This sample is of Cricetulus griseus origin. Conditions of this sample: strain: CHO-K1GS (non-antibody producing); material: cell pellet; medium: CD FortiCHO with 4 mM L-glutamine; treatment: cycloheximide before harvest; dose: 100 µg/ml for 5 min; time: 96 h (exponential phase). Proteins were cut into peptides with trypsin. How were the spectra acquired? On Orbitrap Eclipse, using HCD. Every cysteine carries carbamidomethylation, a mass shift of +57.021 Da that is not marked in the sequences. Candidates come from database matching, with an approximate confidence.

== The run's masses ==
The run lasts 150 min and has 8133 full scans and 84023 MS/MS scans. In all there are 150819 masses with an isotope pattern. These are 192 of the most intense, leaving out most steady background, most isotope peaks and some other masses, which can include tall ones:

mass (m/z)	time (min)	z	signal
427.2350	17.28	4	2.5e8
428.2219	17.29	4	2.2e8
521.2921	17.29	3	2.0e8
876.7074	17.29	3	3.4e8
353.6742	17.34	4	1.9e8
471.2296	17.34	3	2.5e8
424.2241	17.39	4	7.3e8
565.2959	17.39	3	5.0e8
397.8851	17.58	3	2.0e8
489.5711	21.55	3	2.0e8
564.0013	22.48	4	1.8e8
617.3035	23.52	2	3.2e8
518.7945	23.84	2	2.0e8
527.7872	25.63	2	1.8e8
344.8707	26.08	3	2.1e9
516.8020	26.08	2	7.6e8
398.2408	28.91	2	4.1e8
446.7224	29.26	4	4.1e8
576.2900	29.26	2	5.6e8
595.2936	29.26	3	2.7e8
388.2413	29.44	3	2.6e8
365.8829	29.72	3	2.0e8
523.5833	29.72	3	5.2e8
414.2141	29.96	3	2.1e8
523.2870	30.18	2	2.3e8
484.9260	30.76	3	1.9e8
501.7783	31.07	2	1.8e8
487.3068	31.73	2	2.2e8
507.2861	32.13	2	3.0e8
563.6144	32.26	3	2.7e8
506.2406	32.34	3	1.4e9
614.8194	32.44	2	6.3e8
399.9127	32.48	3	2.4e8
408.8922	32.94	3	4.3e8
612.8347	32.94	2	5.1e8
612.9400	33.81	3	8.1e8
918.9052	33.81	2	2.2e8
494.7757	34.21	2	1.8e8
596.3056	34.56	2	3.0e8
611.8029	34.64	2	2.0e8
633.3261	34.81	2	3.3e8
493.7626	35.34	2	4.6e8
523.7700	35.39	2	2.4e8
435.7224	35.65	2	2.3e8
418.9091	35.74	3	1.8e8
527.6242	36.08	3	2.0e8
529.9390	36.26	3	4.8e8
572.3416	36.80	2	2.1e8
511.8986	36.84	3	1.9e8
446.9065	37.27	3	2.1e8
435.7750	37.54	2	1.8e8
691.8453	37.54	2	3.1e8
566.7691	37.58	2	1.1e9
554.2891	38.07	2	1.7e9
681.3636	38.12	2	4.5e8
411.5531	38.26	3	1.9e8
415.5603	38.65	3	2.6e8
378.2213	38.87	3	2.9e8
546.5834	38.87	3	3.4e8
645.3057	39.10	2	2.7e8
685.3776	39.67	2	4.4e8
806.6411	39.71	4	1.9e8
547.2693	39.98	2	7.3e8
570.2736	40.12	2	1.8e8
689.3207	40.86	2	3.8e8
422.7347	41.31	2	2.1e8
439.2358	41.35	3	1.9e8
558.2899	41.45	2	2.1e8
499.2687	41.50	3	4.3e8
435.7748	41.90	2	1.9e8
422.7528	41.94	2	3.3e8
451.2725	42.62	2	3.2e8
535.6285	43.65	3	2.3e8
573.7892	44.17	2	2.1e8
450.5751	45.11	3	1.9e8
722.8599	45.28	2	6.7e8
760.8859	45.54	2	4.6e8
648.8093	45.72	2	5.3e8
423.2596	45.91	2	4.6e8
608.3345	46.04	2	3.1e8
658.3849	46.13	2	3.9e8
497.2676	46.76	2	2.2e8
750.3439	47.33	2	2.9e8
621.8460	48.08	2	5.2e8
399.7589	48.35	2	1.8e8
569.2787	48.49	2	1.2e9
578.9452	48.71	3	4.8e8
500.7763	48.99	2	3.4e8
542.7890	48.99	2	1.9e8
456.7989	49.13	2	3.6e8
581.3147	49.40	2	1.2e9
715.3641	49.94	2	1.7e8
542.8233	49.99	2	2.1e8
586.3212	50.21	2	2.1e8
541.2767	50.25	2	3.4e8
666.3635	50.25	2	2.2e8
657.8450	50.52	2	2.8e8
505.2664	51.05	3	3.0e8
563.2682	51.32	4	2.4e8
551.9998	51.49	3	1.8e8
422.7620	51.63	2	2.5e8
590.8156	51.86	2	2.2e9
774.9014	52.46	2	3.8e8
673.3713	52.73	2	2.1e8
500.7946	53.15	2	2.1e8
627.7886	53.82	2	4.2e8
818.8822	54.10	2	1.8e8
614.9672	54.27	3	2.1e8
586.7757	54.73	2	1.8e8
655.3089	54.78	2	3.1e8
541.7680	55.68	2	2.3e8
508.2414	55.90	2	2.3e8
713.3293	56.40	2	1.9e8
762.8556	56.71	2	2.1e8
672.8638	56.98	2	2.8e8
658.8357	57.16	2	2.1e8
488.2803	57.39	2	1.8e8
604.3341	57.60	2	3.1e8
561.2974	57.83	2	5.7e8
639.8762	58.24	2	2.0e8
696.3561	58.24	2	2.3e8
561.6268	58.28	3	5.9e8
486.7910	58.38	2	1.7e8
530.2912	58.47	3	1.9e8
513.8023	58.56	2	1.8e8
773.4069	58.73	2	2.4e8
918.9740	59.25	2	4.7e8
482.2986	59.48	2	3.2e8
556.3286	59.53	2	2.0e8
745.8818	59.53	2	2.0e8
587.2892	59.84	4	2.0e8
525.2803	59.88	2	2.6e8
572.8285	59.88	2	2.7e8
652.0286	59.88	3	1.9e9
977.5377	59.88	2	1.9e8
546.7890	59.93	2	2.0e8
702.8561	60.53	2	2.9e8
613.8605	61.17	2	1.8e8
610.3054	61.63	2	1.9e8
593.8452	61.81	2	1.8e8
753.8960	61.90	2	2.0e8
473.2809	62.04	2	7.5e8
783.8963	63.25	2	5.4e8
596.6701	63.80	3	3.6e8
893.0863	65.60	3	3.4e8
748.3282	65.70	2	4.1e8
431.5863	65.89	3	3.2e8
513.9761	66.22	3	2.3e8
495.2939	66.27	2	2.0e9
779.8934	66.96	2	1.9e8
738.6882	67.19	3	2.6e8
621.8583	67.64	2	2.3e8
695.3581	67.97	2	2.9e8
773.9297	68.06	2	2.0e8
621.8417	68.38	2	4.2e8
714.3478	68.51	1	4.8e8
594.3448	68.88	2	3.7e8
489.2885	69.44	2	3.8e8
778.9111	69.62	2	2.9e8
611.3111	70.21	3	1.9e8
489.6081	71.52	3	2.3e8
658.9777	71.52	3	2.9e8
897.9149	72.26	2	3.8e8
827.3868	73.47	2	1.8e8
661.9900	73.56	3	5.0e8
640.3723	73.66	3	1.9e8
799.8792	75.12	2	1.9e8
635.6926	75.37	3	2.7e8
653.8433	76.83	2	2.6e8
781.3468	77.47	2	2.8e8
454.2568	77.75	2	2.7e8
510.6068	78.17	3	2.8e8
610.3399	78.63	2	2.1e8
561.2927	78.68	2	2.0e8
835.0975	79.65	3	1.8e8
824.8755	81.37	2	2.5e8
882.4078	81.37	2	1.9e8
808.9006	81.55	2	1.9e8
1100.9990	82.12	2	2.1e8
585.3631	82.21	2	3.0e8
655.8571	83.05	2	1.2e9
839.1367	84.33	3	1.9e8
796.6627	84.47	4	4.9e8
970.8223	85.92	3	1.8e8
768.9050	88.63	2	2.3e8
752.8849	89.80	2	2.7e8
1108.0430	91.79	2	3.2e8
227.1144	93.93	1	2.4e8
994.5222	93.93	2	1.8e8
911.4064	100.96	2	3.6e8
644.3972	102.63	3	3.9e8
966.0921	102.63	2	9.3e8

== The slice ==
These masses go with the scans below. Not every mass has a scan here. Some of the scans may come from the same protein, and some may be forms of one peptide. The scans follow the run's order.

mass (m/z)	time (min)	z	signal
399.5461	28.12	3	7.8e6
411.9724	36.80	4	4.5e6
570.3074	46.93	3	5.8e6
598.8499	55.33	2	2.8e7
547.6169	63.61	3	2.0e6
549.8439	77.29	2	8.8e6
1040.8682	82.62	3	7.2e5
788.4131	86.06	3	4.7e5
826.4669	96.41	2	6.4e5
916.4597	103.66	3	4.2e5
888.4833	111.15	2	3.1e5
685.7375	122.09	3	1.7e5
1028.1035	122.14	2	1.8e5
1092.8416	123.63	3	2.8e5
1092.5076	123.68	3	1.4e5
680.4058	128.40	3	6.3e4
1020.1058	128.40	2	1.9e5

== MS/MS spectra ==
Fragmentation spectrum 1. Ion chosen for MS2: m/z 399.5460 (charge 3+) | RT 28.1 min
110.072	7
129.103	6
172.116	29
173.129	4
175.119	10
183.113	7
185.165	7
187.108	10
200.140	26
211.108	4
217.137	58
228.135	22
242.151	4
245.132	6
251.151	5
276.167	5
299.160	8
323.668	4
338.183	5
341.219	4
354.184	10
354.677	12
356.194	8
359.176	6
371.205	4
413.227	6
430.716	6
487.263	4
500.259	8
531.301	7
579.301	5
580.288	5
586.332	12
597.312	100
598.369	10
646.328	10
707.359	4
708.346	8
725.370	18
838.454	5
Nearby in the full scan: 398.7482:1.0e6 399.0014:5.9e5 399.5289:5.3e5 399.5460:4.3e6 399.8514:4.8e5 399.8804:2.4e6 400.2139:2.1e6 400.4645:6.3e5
Peptide: MINLQPSHTR, very high
Identified fragments:
110.072	7	H immonium
129.103	6	unassigned
172.116	29	unassigned
173.129	4	unassigned
175.119	10	y1
183.113	7	unassigned
185.165	7	unassigned
187.108	10	unassigned
200.140	26	internal-IN-CO
211.108	4	unassigned
217.137	58	a2
228.135	22	internal-IN
242.151	4	internal-LQ
245.132	6	b2
251.151	5	unassigned
276.167	5	y2
299.160	8	y5++
323.668	4	unassigned
338.183	5	unassigned
341.219	4	internal-INL
354.184	10	y6-H2O++
354.677	12	y6-NH3++
356.194	8	internal-NLQ
359.176	6	b3
371.205	4	unassigned
413.227	6	y3
430.716	6	unassigned
487.263	4	unassigned
500.259	8	y4
531.301	7	unassigned
579.301	5	y5-H2O
580.288	5	y5-NH3
586.332	12	unassigned
597.312	100	y5
598.369	10	unassigned
646.328	10	unassigned
707.359	4	y6-H2O
708.346	8	y6-NH3
725.370	18	y6
838.454	5	y7

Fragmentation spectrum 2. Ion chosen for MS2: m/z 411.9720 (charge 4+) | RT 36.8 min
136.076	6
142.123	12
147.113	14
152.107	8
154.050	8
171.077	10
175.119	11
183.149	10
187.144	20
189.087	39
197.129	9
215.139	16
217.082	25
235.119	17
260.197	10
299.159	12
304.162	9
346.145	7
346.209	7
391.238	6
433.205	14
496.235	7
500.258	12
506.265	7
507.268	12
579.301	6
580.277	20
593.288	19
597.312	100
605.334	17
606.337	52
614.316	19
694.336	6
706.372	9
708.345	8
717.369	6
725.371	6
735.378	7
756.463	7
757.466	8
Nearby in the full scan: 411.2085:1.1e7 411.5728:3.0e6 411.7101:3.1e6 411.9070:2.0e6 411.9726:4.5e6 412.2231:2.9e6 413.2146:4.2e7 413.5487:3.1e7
Relative to scan 1, this peptide measures about 448.24 Da heavier. Shared peaks include scan 1's y1, y4, y5, y5++ and y6.
Peptide: LTPHMINLQPSHTR, high
Identified fragments:
136.076	6	unassigned
142.123	12	unassigned
147.113	14	unassigned
152.107	8	unassigned
154.050	8	unassigned
171.077	10	unassigned
175.119	11	y1
183.149	10	unassigned
187.144	20	a2
189.087	39	unassigned
197.129	9	b2-H2O
215.139	16	b2
217.082	25	unassigned
235.119	17	unassigned
260.197	10	unassigned
299.159	12	y5++
304.162	9	unassigned
346.145	7	unassigned
346.209	7	unassigned
391.238	6	unassigned
433.205	14	unassigned
496.235	7	internal-HMIN
500.258	12	y4
506.265	7	unassigned
507.268	12	unassigned
579.301	6	y5-H2O
580.277	20	unassigned
593.288	19	internal-PHMIN
597.312	100	y5
605.334	17	unassigned
606.337	52	unassigned
614.316	19	unassigned
694.336	6	unassigned
706.372	9	internal-PHMINL
708.345	8	y6-NH3
717.369	6	unassigned
725.371	6	y6
735.378	7	unassigned
756.463	7	unassigned
757.466	8	unassigned

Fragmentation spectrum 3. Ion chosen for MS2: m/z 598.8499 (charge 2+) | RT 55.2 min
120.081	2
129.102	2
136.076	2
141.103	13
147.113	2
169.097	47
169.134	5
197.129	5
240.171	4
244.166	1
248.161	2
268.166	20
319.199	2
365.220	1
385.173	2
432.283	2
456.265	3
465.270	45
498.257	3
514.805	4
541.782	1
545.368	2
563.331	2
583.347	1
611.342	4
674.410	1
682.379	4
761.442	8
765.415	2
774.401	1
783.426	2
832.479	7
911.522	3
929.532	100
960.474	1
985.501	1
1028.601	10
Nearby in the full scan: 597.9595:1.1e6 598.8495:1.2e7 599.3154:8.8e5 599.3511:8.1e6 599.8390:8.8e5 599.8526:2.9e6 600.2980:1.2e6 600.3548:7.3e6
Peptide: APVPASELLATK, very high
Identified fragments:
120.081	2	unassigned
129.102	2	y1-H2O
136.076	2	unassigned
141.103	13	a2
147.113	2	y1
169.097	47	b2
169.134	5	internal-PV-CO
197.129	5	internal-PV
240.171	4	a3
244.166	1	unassigned
248.161	2	y2
268.166	20	b3
319.199	2	y3
365.220	1	b4
385.173	2	internal-PASE
432.283	2	y4
456.265	3	y9-H2O++
465.270	45	y9++
498.257	3	internal-PASEL
514.805	4	y10++
541.782	1	unassigned
545.368	2	y5
563.331	2	y11++
583.347	1	unassigned
611.342	4	internal-PASELL
674.410	1	y6
682.379	4	unassigned
761.442	8	y7
765.415	2	b8
774.401	1	unassigned
783.426	2	unassigned
832.479	7	y8
911.522	3	y9-H2O
929.532	100	y9
960.474	1	unassigned
985.501	1	unassigned
1028.601	10	y10

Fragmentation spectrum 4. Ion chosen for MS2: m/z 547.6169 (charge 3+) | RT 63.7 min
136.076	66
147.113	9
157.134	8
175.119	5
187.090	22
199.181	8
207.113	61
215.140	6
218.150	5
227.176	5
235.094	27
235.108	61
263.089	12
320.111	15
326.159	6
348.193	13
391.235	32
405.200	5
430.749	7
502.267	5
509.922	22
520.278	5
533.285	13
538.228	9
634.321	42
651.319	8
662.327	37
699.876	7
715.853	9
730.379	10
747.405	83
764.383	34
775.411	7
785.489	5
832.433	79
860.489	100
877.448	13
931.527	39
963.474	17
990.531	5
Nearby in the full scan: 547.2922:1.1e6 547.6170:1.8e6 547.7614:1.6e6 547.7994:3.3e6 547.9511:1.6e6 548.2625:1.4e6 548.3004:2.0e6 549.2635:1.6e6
Peptide: IPESSHLFTTFYAK, high
Identified fragments:
136.076	66	Y immonium
147.113	9	y1
157.134	8	unassigned
175.119	5	unassigned
187.090	22	unassigned
199.181	8	unassigned
207.113	61	unassigned
215.140	6	unassigned
218.150	5	y2
227.176	5	unassigned
235.094	27	unassigned
235.108	61	unassigned
263.089	12	unassigned
320.111	15	unassigned
326.159	6	b6++
348.193	13	unassigned
391.235	32	unassigned
405.200	5	unassigned
430.749	7	unassigned
502.267	5	unassigned
509.922	22	y13+++
520.278	5	unassigned
533.285	13	unassigned
538.228	9	unassigned
634.321	42	unassigned
651.319	8	unassigned
662.327	37	unassigned
699.876	7	unassigned
715.853	9	y12++
730.379	10	y6
747.405	83	unassigned
764.383	34	unassigned
775.411	7	unassigned
785.489	5	unassigned
832.433	79	unassigned
860.489	100	unassigned
877.448	13	y7
931.527	39	unassigned
963.474	17	unassigned
990.531	5	y8
Apparently also in the isolation window: YAILNEPFK, charge 2, m/z 547.80; its peaks: b2 (235.108), b3 (348.193), y3 (391.235), y4 (520.278), y5 (634.321), y6 (747.405), y7 (860.489), y8 (931.527)

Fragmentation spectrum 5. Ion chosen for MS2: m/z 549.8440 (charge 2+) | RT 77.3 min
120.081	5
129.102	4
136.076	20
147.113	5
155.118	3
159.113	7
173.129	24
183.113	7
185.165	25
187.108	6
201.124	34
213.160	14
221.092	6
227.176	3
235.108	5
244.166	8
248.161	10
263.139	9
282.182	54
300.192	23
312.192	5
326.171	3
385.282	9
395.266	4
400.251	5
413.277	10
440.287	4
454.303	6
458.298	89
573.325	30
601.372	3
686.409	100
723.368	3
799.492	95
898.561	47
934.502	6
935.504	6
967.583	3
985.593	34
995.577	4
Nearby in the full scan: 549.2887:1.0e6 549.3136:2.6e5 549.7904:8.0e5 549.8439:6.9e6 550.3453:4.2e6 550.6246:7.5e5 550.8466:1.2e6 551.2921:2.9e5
Peptide: LSVILDPLTK, very high
Identified fragments:
120.081	5	unassigned
129.102	4	y1-H2O
136.076	20	unassigned
147.113	5	y1
155.118	3	unassigned
159.113	7	internal-SV-CO
173.129	24	a2
183.113	7	b2-H2O
185.165	25	internal-VI-CO
187.108	6	internal-SV
201.124	34	b2
213.160	14	internal-VI
221.092	6	unassigned
227.176	3	internal-IL
235.108	5	unassigned
244.166	8	unassigned
248.161	10	y2
263.139	9	unassigned
282.182	54	b3-H2O
300.192	23	b3
312.192	5	internal-PLT
326.171	3	internal-LDP
385.282	9	a4
395.266	4	b4-H2O
400.251	5	y7++
413.277	10	b4
440.287	4	y4-H2O
454.303	6	unassigned
458.298	89	y4
573.325	30	y5
601.372	3	unassigned
686.409	100	y6
723.368	3	unassigned
799.492	95	y7
898.561	47	y8
934.502	6	unassigned
935.504	6	unassigned
967.583	3	y9-H2O
985.593	34	y9
995.577	4	unassigned

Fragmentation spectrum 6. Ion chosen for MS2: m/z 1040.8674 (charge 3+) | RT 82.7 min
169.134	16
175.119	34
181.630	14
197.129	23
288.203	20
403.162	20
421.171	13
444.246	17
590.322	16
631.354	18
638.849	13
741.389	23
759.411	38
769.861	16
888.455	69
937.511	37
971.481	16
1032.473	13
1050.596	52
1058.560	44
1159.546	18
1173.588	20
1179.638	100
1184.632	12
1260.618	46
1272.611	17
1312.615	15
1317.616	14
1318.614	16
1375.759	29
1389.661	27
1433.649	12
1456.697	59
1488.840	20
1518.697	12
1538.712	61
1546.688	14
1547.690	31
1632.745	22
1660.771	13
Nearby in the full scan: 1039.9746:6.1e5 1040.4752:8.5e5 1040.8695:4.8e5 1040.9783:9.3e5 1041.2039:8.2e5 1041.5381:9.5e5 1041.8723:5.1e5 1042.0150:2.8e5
Peptide: LDQDRLPVIEPVINEESDGIEQNTQIR, very high
Identified fragments:
169.134	16	internal-PV-CO
175.119	34	y1
181.630	14	unassigned
197.129	23	internal-PV
288.203	20	y2
403.162	20	unassigned
421.171	13	unassigned
444.246	17	unassigned
590.322	16	b10++
631.354	18	y5
638.849	13	b11++
741.389	23	b6
759.411	38	y6
769.861	16	unassigned
888.455	69	y7
937.511	37	b8
971.481	16	y17++
1032.473	13	unassigned
1050.596	52	b9
1058.560	44	y9
1159.546	18	unassigned
1173.588	20	y10
1179.638	100	b10
1184.632	12	unassigned
1260.618	46	y11
1272.611	17	unassigned
1312.615	15	unassigned
1317.616	14	unassigned
1318.614	16	unassigned
1375.759	29	b12
1389.661	27	y12
1433.649	12	unassigned
1456.697	59	unassigned
1488.840	20	b13
1518.697	12	y13
1538.712	61	unassigned
1546.688	14	unassigned
1547.690	31	unassigned
1632.745	22	y14
1660.771	13	unassigned

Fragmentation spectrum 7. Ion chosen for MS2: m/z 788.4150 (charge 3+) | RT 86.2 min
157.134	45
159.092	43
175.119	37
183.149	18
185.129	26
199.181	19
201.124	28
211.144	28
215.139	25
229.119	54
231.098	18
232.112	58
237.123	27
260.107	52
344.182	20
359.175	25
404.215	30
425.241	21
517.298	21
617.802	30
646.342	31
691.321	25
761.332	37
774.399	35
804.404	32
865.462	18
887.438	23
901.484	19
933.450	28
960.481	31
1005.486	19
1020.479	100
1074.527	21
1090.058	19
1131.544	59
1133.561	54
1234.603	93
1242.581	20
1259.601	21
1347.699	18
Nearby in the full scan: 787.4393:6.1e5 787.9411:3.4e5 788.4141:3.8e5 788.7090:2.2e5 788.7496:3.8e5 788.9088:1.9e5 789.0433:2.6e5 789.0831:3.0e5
Peptide: AITYNAVLLETSTVFHQNDVK, low
Identified fragments:
157.134	45	a2
159.092	43	unassigned
175.119	37	unassigned
183.149	18	unassigned
185.129	26	b2
199.181	19	unassigned
201.124	28	unassigned
211.144	28	unassigned
215.139	25	unassigned
229.119	54	unassigned
231.098	18	unassigned
232.112	58	unassigned
237.123	27	unassigned
260.107	52	unassigned
344.182	20	y3-NH3
359.175	25	unassigned
404.215	30	unassigned
425.241	21	unassigned
517.298	21	unassigned
617.802	30	unassigned
646.342	31	unassigned
691.321	25	unassigned
761.332	37	unassigned
774.399	35	unassigned
804.404	32	unassigned
865.462	18	y15++
887.438	23	y7
901.484	19	unassigned
933.450	28	unassigned
960.481	31	unassigned
1005.486	19	unassigned
1020.479	100	unassigned
1074.527	21	unassigned
1090.058	19	y19++
1131.544	59	unassigned
1133.561	54	unassigned
1234.603	93	unassigned
1242.581	20	unassigned
1259.601	21	unassigned
1347.699	18	unassigned
Apparently also in the isolation window: CVVSEWITEQGNWQEIQEK, charge 3, m/z 788.37; its peaks: b2 (260.107), b3 (359.175), y3 (404.215), y4 (517.298), y5 (646.342), b6 (761.332), y6 (774.399), y7 (960.481), y8 (1074.527), y9 (1131.544), y10 (1259.601)

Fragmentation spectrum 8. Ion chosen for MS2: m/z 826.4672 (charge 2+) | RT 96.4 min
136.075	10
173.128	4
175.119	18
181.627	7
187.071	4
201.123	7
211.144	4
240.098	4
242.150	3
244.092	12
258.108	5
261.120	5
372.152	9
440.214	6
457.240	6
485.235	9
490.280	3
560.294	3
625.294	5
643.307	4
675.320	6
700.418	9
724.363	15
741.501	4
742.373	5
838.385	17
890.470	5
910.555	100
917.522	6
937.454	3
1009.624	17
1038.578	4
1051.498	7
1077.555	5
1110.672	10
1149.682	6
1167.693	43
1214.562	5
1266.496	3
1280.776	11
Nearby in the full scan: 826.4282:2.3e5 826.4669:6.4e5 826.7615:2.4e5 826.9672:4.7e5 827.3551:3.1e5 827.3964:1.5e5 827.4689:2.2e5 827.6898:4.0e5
Peptide: GGEQLGTVPLPILMAR, very high
Identified fragments:
136.075	10	unassigned
173.128	4	internal-TV-CO
175.119	18	y1
181.627	7	unassigned
187.071	4	internal-GE
201.123	7	internal-TV
211.144	4	internal-PL
240.098	4	internal-EQ-H2O
242.150	3	internal-QL
244.092	12	b3
258.108	5	internal-EQ
261.120	5	unassigned
372.152	9	b4
440.214	6	unassigned
457.240	6	a5
485.235	9	b5
490.280	3	y4
560.294	3	unassigned
625.294	5	b7-H2O
643.307	4	b7
675.320	6	unassigned
700.418	9	y6
724.363	15	b8-H2O
741.501	4	unassigned
742.373	5	b8
838.385	17	unassigned
890.470	5	unassigned
910.555	100	y8
917.522	6	unassigned
937.454	3	unassigned
1009.624	17	y9
1038.578	4	unassigned
1051.498	7	unassigned
1077.555	5	unassigned
1110.672	10	y10
1149.682	6	y11-H2O
1167.693	43	y11
1214.562	5	unassigned
1266.496	3	unassigned
1280.776	11	y12
Apparently also in the isolation window: GMDSGFAGGEDEIYNVYDQAWR, charge 3, m/z 827.36; its peaks: y4 (560.294), y5 (675.320), y6 (838.385), y7 (937.454), y8 (1051.498), y9 (1214.562), b13 (1266.496)

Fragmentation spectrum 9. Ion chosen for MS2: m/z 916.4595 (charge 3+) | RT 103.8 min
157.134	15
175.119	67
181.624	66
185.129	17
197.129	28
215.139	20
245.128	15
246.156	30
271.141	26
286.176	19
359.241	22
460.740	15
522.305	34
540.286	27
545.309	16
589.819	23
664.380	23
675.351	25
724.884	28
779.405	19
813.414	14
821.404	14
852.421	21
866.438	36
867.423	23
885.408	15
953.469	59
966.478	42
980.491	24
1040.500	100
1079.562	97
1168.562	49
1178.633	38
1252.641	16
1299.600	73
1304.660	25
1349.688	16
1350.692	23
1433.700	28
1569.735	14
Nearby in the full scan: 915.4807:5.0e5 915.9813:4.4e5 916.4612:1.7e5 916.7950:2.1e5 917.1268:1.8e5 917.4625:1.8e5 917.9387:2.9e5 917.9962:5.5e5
Peptide: unknown

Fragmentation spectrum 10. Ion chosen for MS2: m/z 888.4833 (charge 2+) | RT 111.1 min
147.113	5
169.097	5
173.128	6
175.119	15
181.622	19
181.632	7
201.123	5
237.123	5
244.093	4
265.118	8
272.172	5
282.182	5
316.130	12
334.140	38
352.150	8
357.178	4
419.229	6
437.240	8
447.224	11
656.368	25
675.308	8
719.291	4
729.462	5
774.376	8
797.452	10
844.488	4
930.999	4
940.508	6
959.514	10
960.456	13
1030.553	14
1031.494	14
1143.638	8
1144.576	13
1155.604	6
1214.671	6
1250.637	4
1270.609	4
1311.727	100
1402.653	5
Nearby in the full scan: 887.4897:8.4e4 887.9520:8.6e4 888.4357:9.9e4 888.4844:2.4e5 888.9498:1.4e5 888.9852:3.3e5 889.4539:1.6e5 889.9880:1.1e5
Peptide: YTSIPALADDILQLSR, very high
Identified fragments:
147.113	5	unassigned
169.097	5	internal-PA
173.128	6	internal-SI-CO
175.119	15	y1
181.622	19	unassigned
181.632	7	unassigned
201.123	5	internal-SI
237.123	5	a2
244.093	4	unassigned
265.118	8	b2
272.172	5	unassigned
282.182	5	internal-IPA
316.130	12	unassigned
334.140	38	b3-H2O
352.150	8	b3
357.178	4	unassigned
419.229	6	unassigned
437.240	8	unassigned
447.224	11	b4-H2O
656.368	25	y12++
675.308	8	unassigned
719.291	4	unassigned
729.462	5	y6
774.376	8	unassigned
797.452	10	unassigned
844.488	4	y7
930.999	4	unassigned
940.508	6	unassigned
959.514	10	y8
960.456	13	unassigned
1030.553	14	y9
1031.494	14	unassigned
1143.638	8	y10
1144.576	13	unassigned
1155.604	6	unassigned
1214.671	6	y11
1250.637	4	unassigned
1270.609	4	unassigned
1311.727	100	y12
1402.653	5	unassigned
Apparently also in the isolation window: YLQDLLAWVEENQR, charge 2, m/z 888.95; its peaks: y5 (675.308), y6 (774.376), y7 (960.456), y8 (1031.494), y9 (1144.576)

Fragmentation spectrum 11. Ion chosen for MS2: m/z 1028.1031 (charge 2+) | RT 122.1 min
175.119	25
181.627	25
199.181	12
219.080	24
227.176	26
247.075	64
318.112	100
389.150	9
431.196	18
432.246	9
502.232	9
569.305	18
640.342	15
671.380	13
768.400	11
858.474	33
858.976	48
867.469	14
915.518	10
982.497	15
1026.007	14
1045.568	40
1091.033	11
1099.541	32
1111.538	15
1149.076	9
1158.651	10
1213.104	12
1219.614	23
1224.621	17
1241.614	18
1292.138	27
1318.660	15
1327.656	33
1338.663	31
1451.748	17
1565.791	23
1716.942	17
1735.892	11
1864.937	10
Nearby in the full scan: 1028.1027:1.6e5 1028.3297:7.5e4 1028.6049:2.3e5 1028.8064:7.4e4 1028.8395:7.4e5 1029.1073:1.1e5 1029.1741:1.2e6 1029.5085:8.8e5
Peptide: IIIPSLM[Oxidation]LLPLTWLSSNK, low
Identified fragments:
175.119	25	unassigned
181.627	25	unassigned
199.181	12	a2
219.080	24	unassigned
227.176	26	b2
247.075	64	unassigned
318.112	100	unassigned
389.150	9	unassigned
431.196	18	unassigned
432.246	9	unassigned
502.232	9	unassigned
569.305	18	unassigned
640.342	15	unassigned
671.380	13	unassigned
768.400	11	unassigned
858.474	33	y15++
858.976	48	y15++ M+1
867.469	14	unassigned
915.518	10	unassigned
982.497	15	unassigned
1026.007	14	unassigned
1045.568	40	y9
1091.033	11	unassigned
1099.541	32	unassigned
1111.538	15	unassigned
1149.076	9	unassigned
1158.651	10	y10
1213.104	12	unassigned
1219.614	23	unassigned
1224.621	17	unassigned
1241.614	18	unassigned
1292.138	27	unassigned
1318.660	15	unassigned
1327.656	33	unassigned
1338.663	31	unassigned
1451.748	17	unassigned
1565.791	23	unassigned
1716.942	17	unassigned
1735.892	11	unassigned
1864.937	10	unassigned

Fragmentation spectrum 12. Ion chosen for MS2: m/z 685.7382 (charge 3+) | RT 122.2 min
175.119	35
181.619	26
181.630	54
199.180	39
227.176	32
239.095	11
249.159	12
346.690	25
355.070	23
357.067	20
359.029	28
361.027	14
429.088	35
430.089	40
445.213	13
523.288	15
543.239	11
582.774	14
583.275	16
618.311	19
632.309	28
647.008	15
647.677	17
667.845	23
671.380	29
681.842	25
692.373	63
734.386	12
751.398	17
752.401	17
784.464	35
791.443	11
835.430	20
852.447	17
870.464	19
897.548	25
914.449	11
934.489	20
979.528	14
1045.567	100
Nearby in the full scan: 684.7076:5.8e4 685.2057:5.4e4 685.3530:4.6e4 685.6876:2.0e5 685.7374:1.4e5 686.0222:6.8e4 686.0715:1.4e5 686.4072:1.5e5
Peptide: IIIPSLM[Oxidation]LLPLTWLSSNK, high
Identified fragments:
175.119	35	unassigned
181.619	26	unassigned
181.630	54	unassigned
199.180	39	a2
227.176	32	b2
239.095	11	unassigned
249.159	12	unassigned
346.690	25	unassigned
355.070	23	unassigned
357.067	20	unassigned
359.029	28	unassigned
361.027	14	unassigned
429.088	35	unassigned
430.089	40	unassigned
445.213	13	internal-PSLM[Oxidation]
523.288	15	y9++
543.239	11	unassigned
582.774	14	unassigned
583.275	16	unassigned
618.311	19	unassigned
632.309	28	unassigned
647.008	15	unassigned
647.677	17	unassigned
667.845	23	unassigned
671.380	29	internal-PSLM[Oxidation]LL
681.842	25	unassigned
692.373	63	unassigned
734.386	12	y6
751.398	17	unassigned
752.401	17	unassigned
784.464	35	b7
791.443	11	unassigned
835.430	20	y7
852.447	17	unassigned
870.464	19	unassigned
897.548	25	b8
914.449	11	unassigned
934.489	20	unassigned
979.528	14	unassigned
1045.567	100	y9

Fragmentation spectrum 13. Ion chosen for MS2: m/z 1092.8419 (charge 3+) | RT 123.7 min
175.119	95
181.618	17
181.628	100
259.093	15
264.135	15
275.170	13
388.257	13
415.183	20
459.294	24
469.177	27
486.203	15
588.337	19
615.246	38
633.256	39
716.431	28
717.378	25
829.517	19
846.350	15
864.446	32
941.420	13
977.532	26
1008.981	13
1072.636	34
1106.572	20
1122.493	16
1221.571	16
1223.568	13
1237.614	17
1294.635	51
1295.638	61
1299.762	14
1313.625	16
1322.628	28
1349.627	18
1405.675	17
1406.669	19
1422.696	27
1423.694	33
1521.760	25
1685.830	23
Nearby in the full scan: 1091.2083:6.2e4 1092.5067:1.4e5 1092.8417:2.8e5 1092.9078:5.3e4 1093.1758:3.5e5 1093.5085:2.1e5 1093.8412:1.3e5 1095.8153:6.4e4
Peptide: GMEESVPTTDGSAESLYVQGMELFEEALQK with an M+1 precursor, high
Identified fragments:
175.119	95	unassigned
181.618	17	unassigned
181.628	100	unassigned
259.093	15	unassigned
264.135	15	unassigned
275.170	13	y2
388.257	13	y3
415.183	20	internal-PTTD
459.294	24	y4
469.177	27	unassigned
486.203	15	unassigned
588.337	19	y5
615.246	38	b6-H2O
633.256	39	b6
716.431	28	unassigned
717.378	25	y6
829.517	19	unassigned
846.350	15	unassigned
864.446	32	y7
941.420	13	unassigned
977.532	26	y8
1008.981	13	unassigned
1072.636	34	unassigned
1106.572	20	y9
1122.493	16	unassigned
1221.571	16	unassigned
1223.568	13	unassigned
1237.614	17	y10
1294.635	51	y11
1295.638	61	y11 M+1
1299.762	14	unassigned
1313.625	16	y24-NH3++
1322.628	28	unassigned
1349.627	18	unassigned
1405.675	17	y12-NH3
1406.669	19	y26-NH3++
1422.696	27	y12
1423.694	33	y12 M+1
1521.760	25	y13
1685.830	23	unassigned

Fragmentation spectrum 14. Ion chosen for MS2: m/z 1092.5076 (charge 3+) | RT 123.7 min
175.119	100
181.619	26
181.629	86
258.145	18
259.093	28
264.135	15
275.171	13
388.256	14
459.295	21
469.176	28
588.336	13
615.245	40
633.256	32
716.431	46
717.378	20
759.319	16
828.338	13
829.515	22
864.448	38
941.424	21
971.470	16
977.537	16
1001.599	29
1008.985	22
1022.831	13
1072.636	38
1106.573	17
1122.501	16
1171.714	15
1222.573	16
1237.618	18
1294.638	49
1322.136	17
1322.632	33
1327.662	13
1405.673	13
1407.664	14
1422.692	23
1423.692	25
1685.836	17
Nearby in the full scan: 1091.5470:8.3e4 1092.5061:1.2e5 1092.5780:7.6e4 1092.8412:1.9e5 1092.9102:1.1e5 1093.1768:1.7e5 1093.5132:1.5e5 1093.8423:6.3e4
Peptide: GMEESVPTTDGSAESLYVQGMELFEEALQK, high
Identified fragments:
175.119	100	unassigned
181.619	26	unassigned
181.629	86	unassigned
258.145	18	y2-NH3
259.093	28	unassigned
264.135	15	unassigned
275.171	13	y2
388.256	14	y3
459.295	21	y4
469.176	28	unassigned
588.336	13	y5
615.245	40	b6-H2O
633.256	32	b6
716.431	46	unassigned
717.378	20	y6
759.319	16	unassigned
828.338	13	unassigned
829.515	22	unassigned
864.448	38	y7
941.424	21	unassigned
971.470	16	unassigned
977.537	16	y8
1001.599	29	unassigned
1008.985	22	unassigned
1022.831	13	unassigned
1072.636	38	unassigned
1106.573	17	y9
1122.501	16	unassigned
1171.714	15	unassigned
1222.573	16	unassigned
1237.618	18	y10
1294.638	49	y11
1322.136	17	y24++
1322.632	33	y24++ M+1
1327.662	13	unassigned
1405.673	13	y12-NH3
1407.664	14	unassigned
1422.692	23	y12
1423.692	25	y12 M+1
1685.836	17	unassigned

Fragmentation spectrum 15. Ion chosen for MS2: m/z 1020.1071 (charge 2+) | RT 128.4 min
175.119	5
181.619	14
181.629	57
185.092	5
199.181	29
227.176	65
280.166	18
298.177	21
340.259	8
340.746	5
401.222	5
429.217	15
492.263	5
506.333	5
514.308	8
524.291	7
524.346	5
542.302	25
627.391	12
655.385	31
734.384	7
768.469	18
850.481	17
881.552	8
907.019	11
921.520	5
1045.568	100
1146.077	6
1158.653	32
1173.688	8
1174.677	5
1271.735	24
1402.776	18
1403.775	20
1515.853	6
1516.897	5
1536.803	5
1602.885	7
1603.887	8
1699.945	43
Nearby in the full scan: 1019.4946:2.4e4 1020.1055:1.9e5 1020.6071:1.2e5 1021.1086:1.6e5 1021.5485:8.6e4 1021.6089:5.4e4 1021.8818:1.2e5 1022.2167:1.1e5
Compared with scan 12, the neutral mass is about 15.99 Da lighter. The peaks in common include scan 12's b2, y6 and y9. Moved by the same mass: scan 12's b7 to 768.469, b8 to 881.552.
Peptide: IIIPSLMLLPLTWLSSNK, very high
Identified fragments:
175.119	5	unassigned
181.619	14	unassigned
181.629	57	unassigned
185.092	5	internal-PS
199.181	29	a2
227.176	65	b2
280.166	18	internal-IPS-H2O
298.177	21	internal-IPS
340.259	8	b3
340.746	5	unassigned
401.222	5	unassigned
429.217	15	internal-PSLM
492.263	5	unassigned
506.333	5	b5-H2O
514.308	8	unassigned
524.291	7	unassigned
524.346	5	b5
542.302	25	internal-PSLML
627.391	12	unassigned
655.385	31	internal-PSLMLL
734.384	7	y6
768.469	18	b7
850.481	17	y15++
881.552	8	b8
907.019	11	y16++
921.520	5	unassigned
1045.568	100	y9
1146.077	6	unassigned
1158.653	32	y10
1173.688	8	unassigned
1174.677	5	unassigned
1271.735	24	y11
1402.776	18	y12
1403.775	20	y12 M+1
1515.853	6	y13
1516.897	5	unassigned
1536.803	5	unassigned
1602.885	7	y14
1603.887	8	y14 M+1
1699.945	43	y15

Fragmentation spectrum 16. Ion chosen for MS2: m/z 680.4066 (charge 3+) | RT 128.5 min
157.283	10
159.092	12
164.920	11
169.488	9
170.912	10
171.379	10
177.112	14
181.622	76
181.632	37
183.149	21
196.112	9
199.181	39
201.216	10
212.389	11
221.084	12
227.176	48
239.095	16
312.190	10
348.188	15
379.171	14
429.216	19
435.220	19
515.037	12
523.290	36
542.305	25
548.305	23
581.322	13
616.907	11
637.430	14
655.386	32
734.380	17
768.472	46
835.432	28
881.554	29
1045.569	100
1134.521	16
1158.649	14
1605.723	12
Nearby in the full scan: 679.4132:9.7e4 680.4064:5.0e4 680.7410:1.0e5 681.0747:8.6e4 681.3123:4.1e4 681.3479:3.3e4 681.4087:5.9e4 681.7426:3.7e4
The same neutral mass as scan 15, in a different charge state and at about the same time. Shared peaks include scan 15's b2, b7, b8, y6, y9 and y10.
Peptide: IIIPSLMLLPLTWLSSNK, very high
Identified fragments:
157.283	10	unassigned
159.092	12	W immonium
164.920	11	unassigned
169.488	9	unassigned
170.912	10	unassigned
171.379	10	unassigned
177.112	14	unassigned
181.622	76	unassigned
181.632	37	unassigned
183.149	21	unassigned
196.112	9	unassigned
199.181	39	a2
201.216	10	unassigned
212.389	11	unassigned
221.084	12	unassigned
227.176	48	b2
239.095	16	unassigned
312.190	10	internal-PLT
348.188	15	y3
379.171	14	unassigned
429.216	19	internal-PSLM
435.220	19	y4
515.037	12	unassigned
523.290	36	y9++
542.305	25	internal-PSLML
548.305	23	y5
581.322	13	unassigned
616.907	11	unassigned
637.430	14	b6
655.386	32	internal-PSLMLL
734.380	17	y6
768.472	46	b7
835.432	28	y7
881.554	29	b8
1045.569	100	y9
1134.521	16	unassigned
1158.649	14	y10
1605.723	12	unassigned

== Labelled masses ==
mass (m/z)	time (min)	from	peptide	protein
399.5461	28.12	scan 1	MINLQPSHTR	NADH4
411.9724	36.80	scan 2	LTPHMINLQPSHTR	NADH4
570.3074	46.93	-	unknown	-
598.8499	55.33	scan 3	APVPASELLATK	a variant or close relative of Plectin (A0A8C2MMF7)
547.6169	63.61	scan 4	IPESSHLFTTFYAK	Tmem70
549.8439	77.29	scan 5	LSVILDPLTK	NADH4
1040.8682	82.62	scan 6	LDQDRLPVIEPVINEESDGIEQNTQIR	Nsmce4a
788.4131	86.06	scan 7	AITYNAVLLETSTVFHQNDVK (uncertain)	Tmem70, if the peptide is right
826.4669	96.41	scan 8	GGEQLGTVPLPILMAR	Miga2
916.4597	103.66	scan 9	unknown	-
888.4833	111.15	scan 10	YTSIPALADDILQLSR	Miga2
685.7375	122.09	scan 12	IIIPSLM[Oxidation]LLPLTWLSSNK	NADH4
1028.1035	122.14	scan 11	IIIPSLM[Oxidation]LLPLTWLSSNK (uncertain)	NADH4, if the peptide is right
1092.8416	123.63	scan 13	GMEESVPTTDGSAESLYVQGMELFEEALQK with an M+1 precursor	Miga2
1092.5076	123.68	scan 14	GMEESVPTTDGSAESLYVQGMELFEEALQK	Miga2
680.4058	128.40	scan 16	IIIPSLMLLPLTWLSSNK	NADH4
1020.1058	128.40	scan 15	IIIPSLMLLPLTWLSSNK	NADH4

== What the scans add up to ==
- Scans 1, 2, 5, 12, 15 and 16: 4 peptides of NADH-ubiquinone oxidoreductase chain 4 (NADH4, Q27PP6). These scans cover residues 4-21, 246-255 and 419-432 of its 459 residues. Scan 11 may belong here too.
- Scans 8, 10, 13 and 14: 3 peptides of Mitoguardin 2 (Miga2, A0A3L7HEG0). These scans cover residues 80-95, 161-190 and 543-558 of its 593 residues.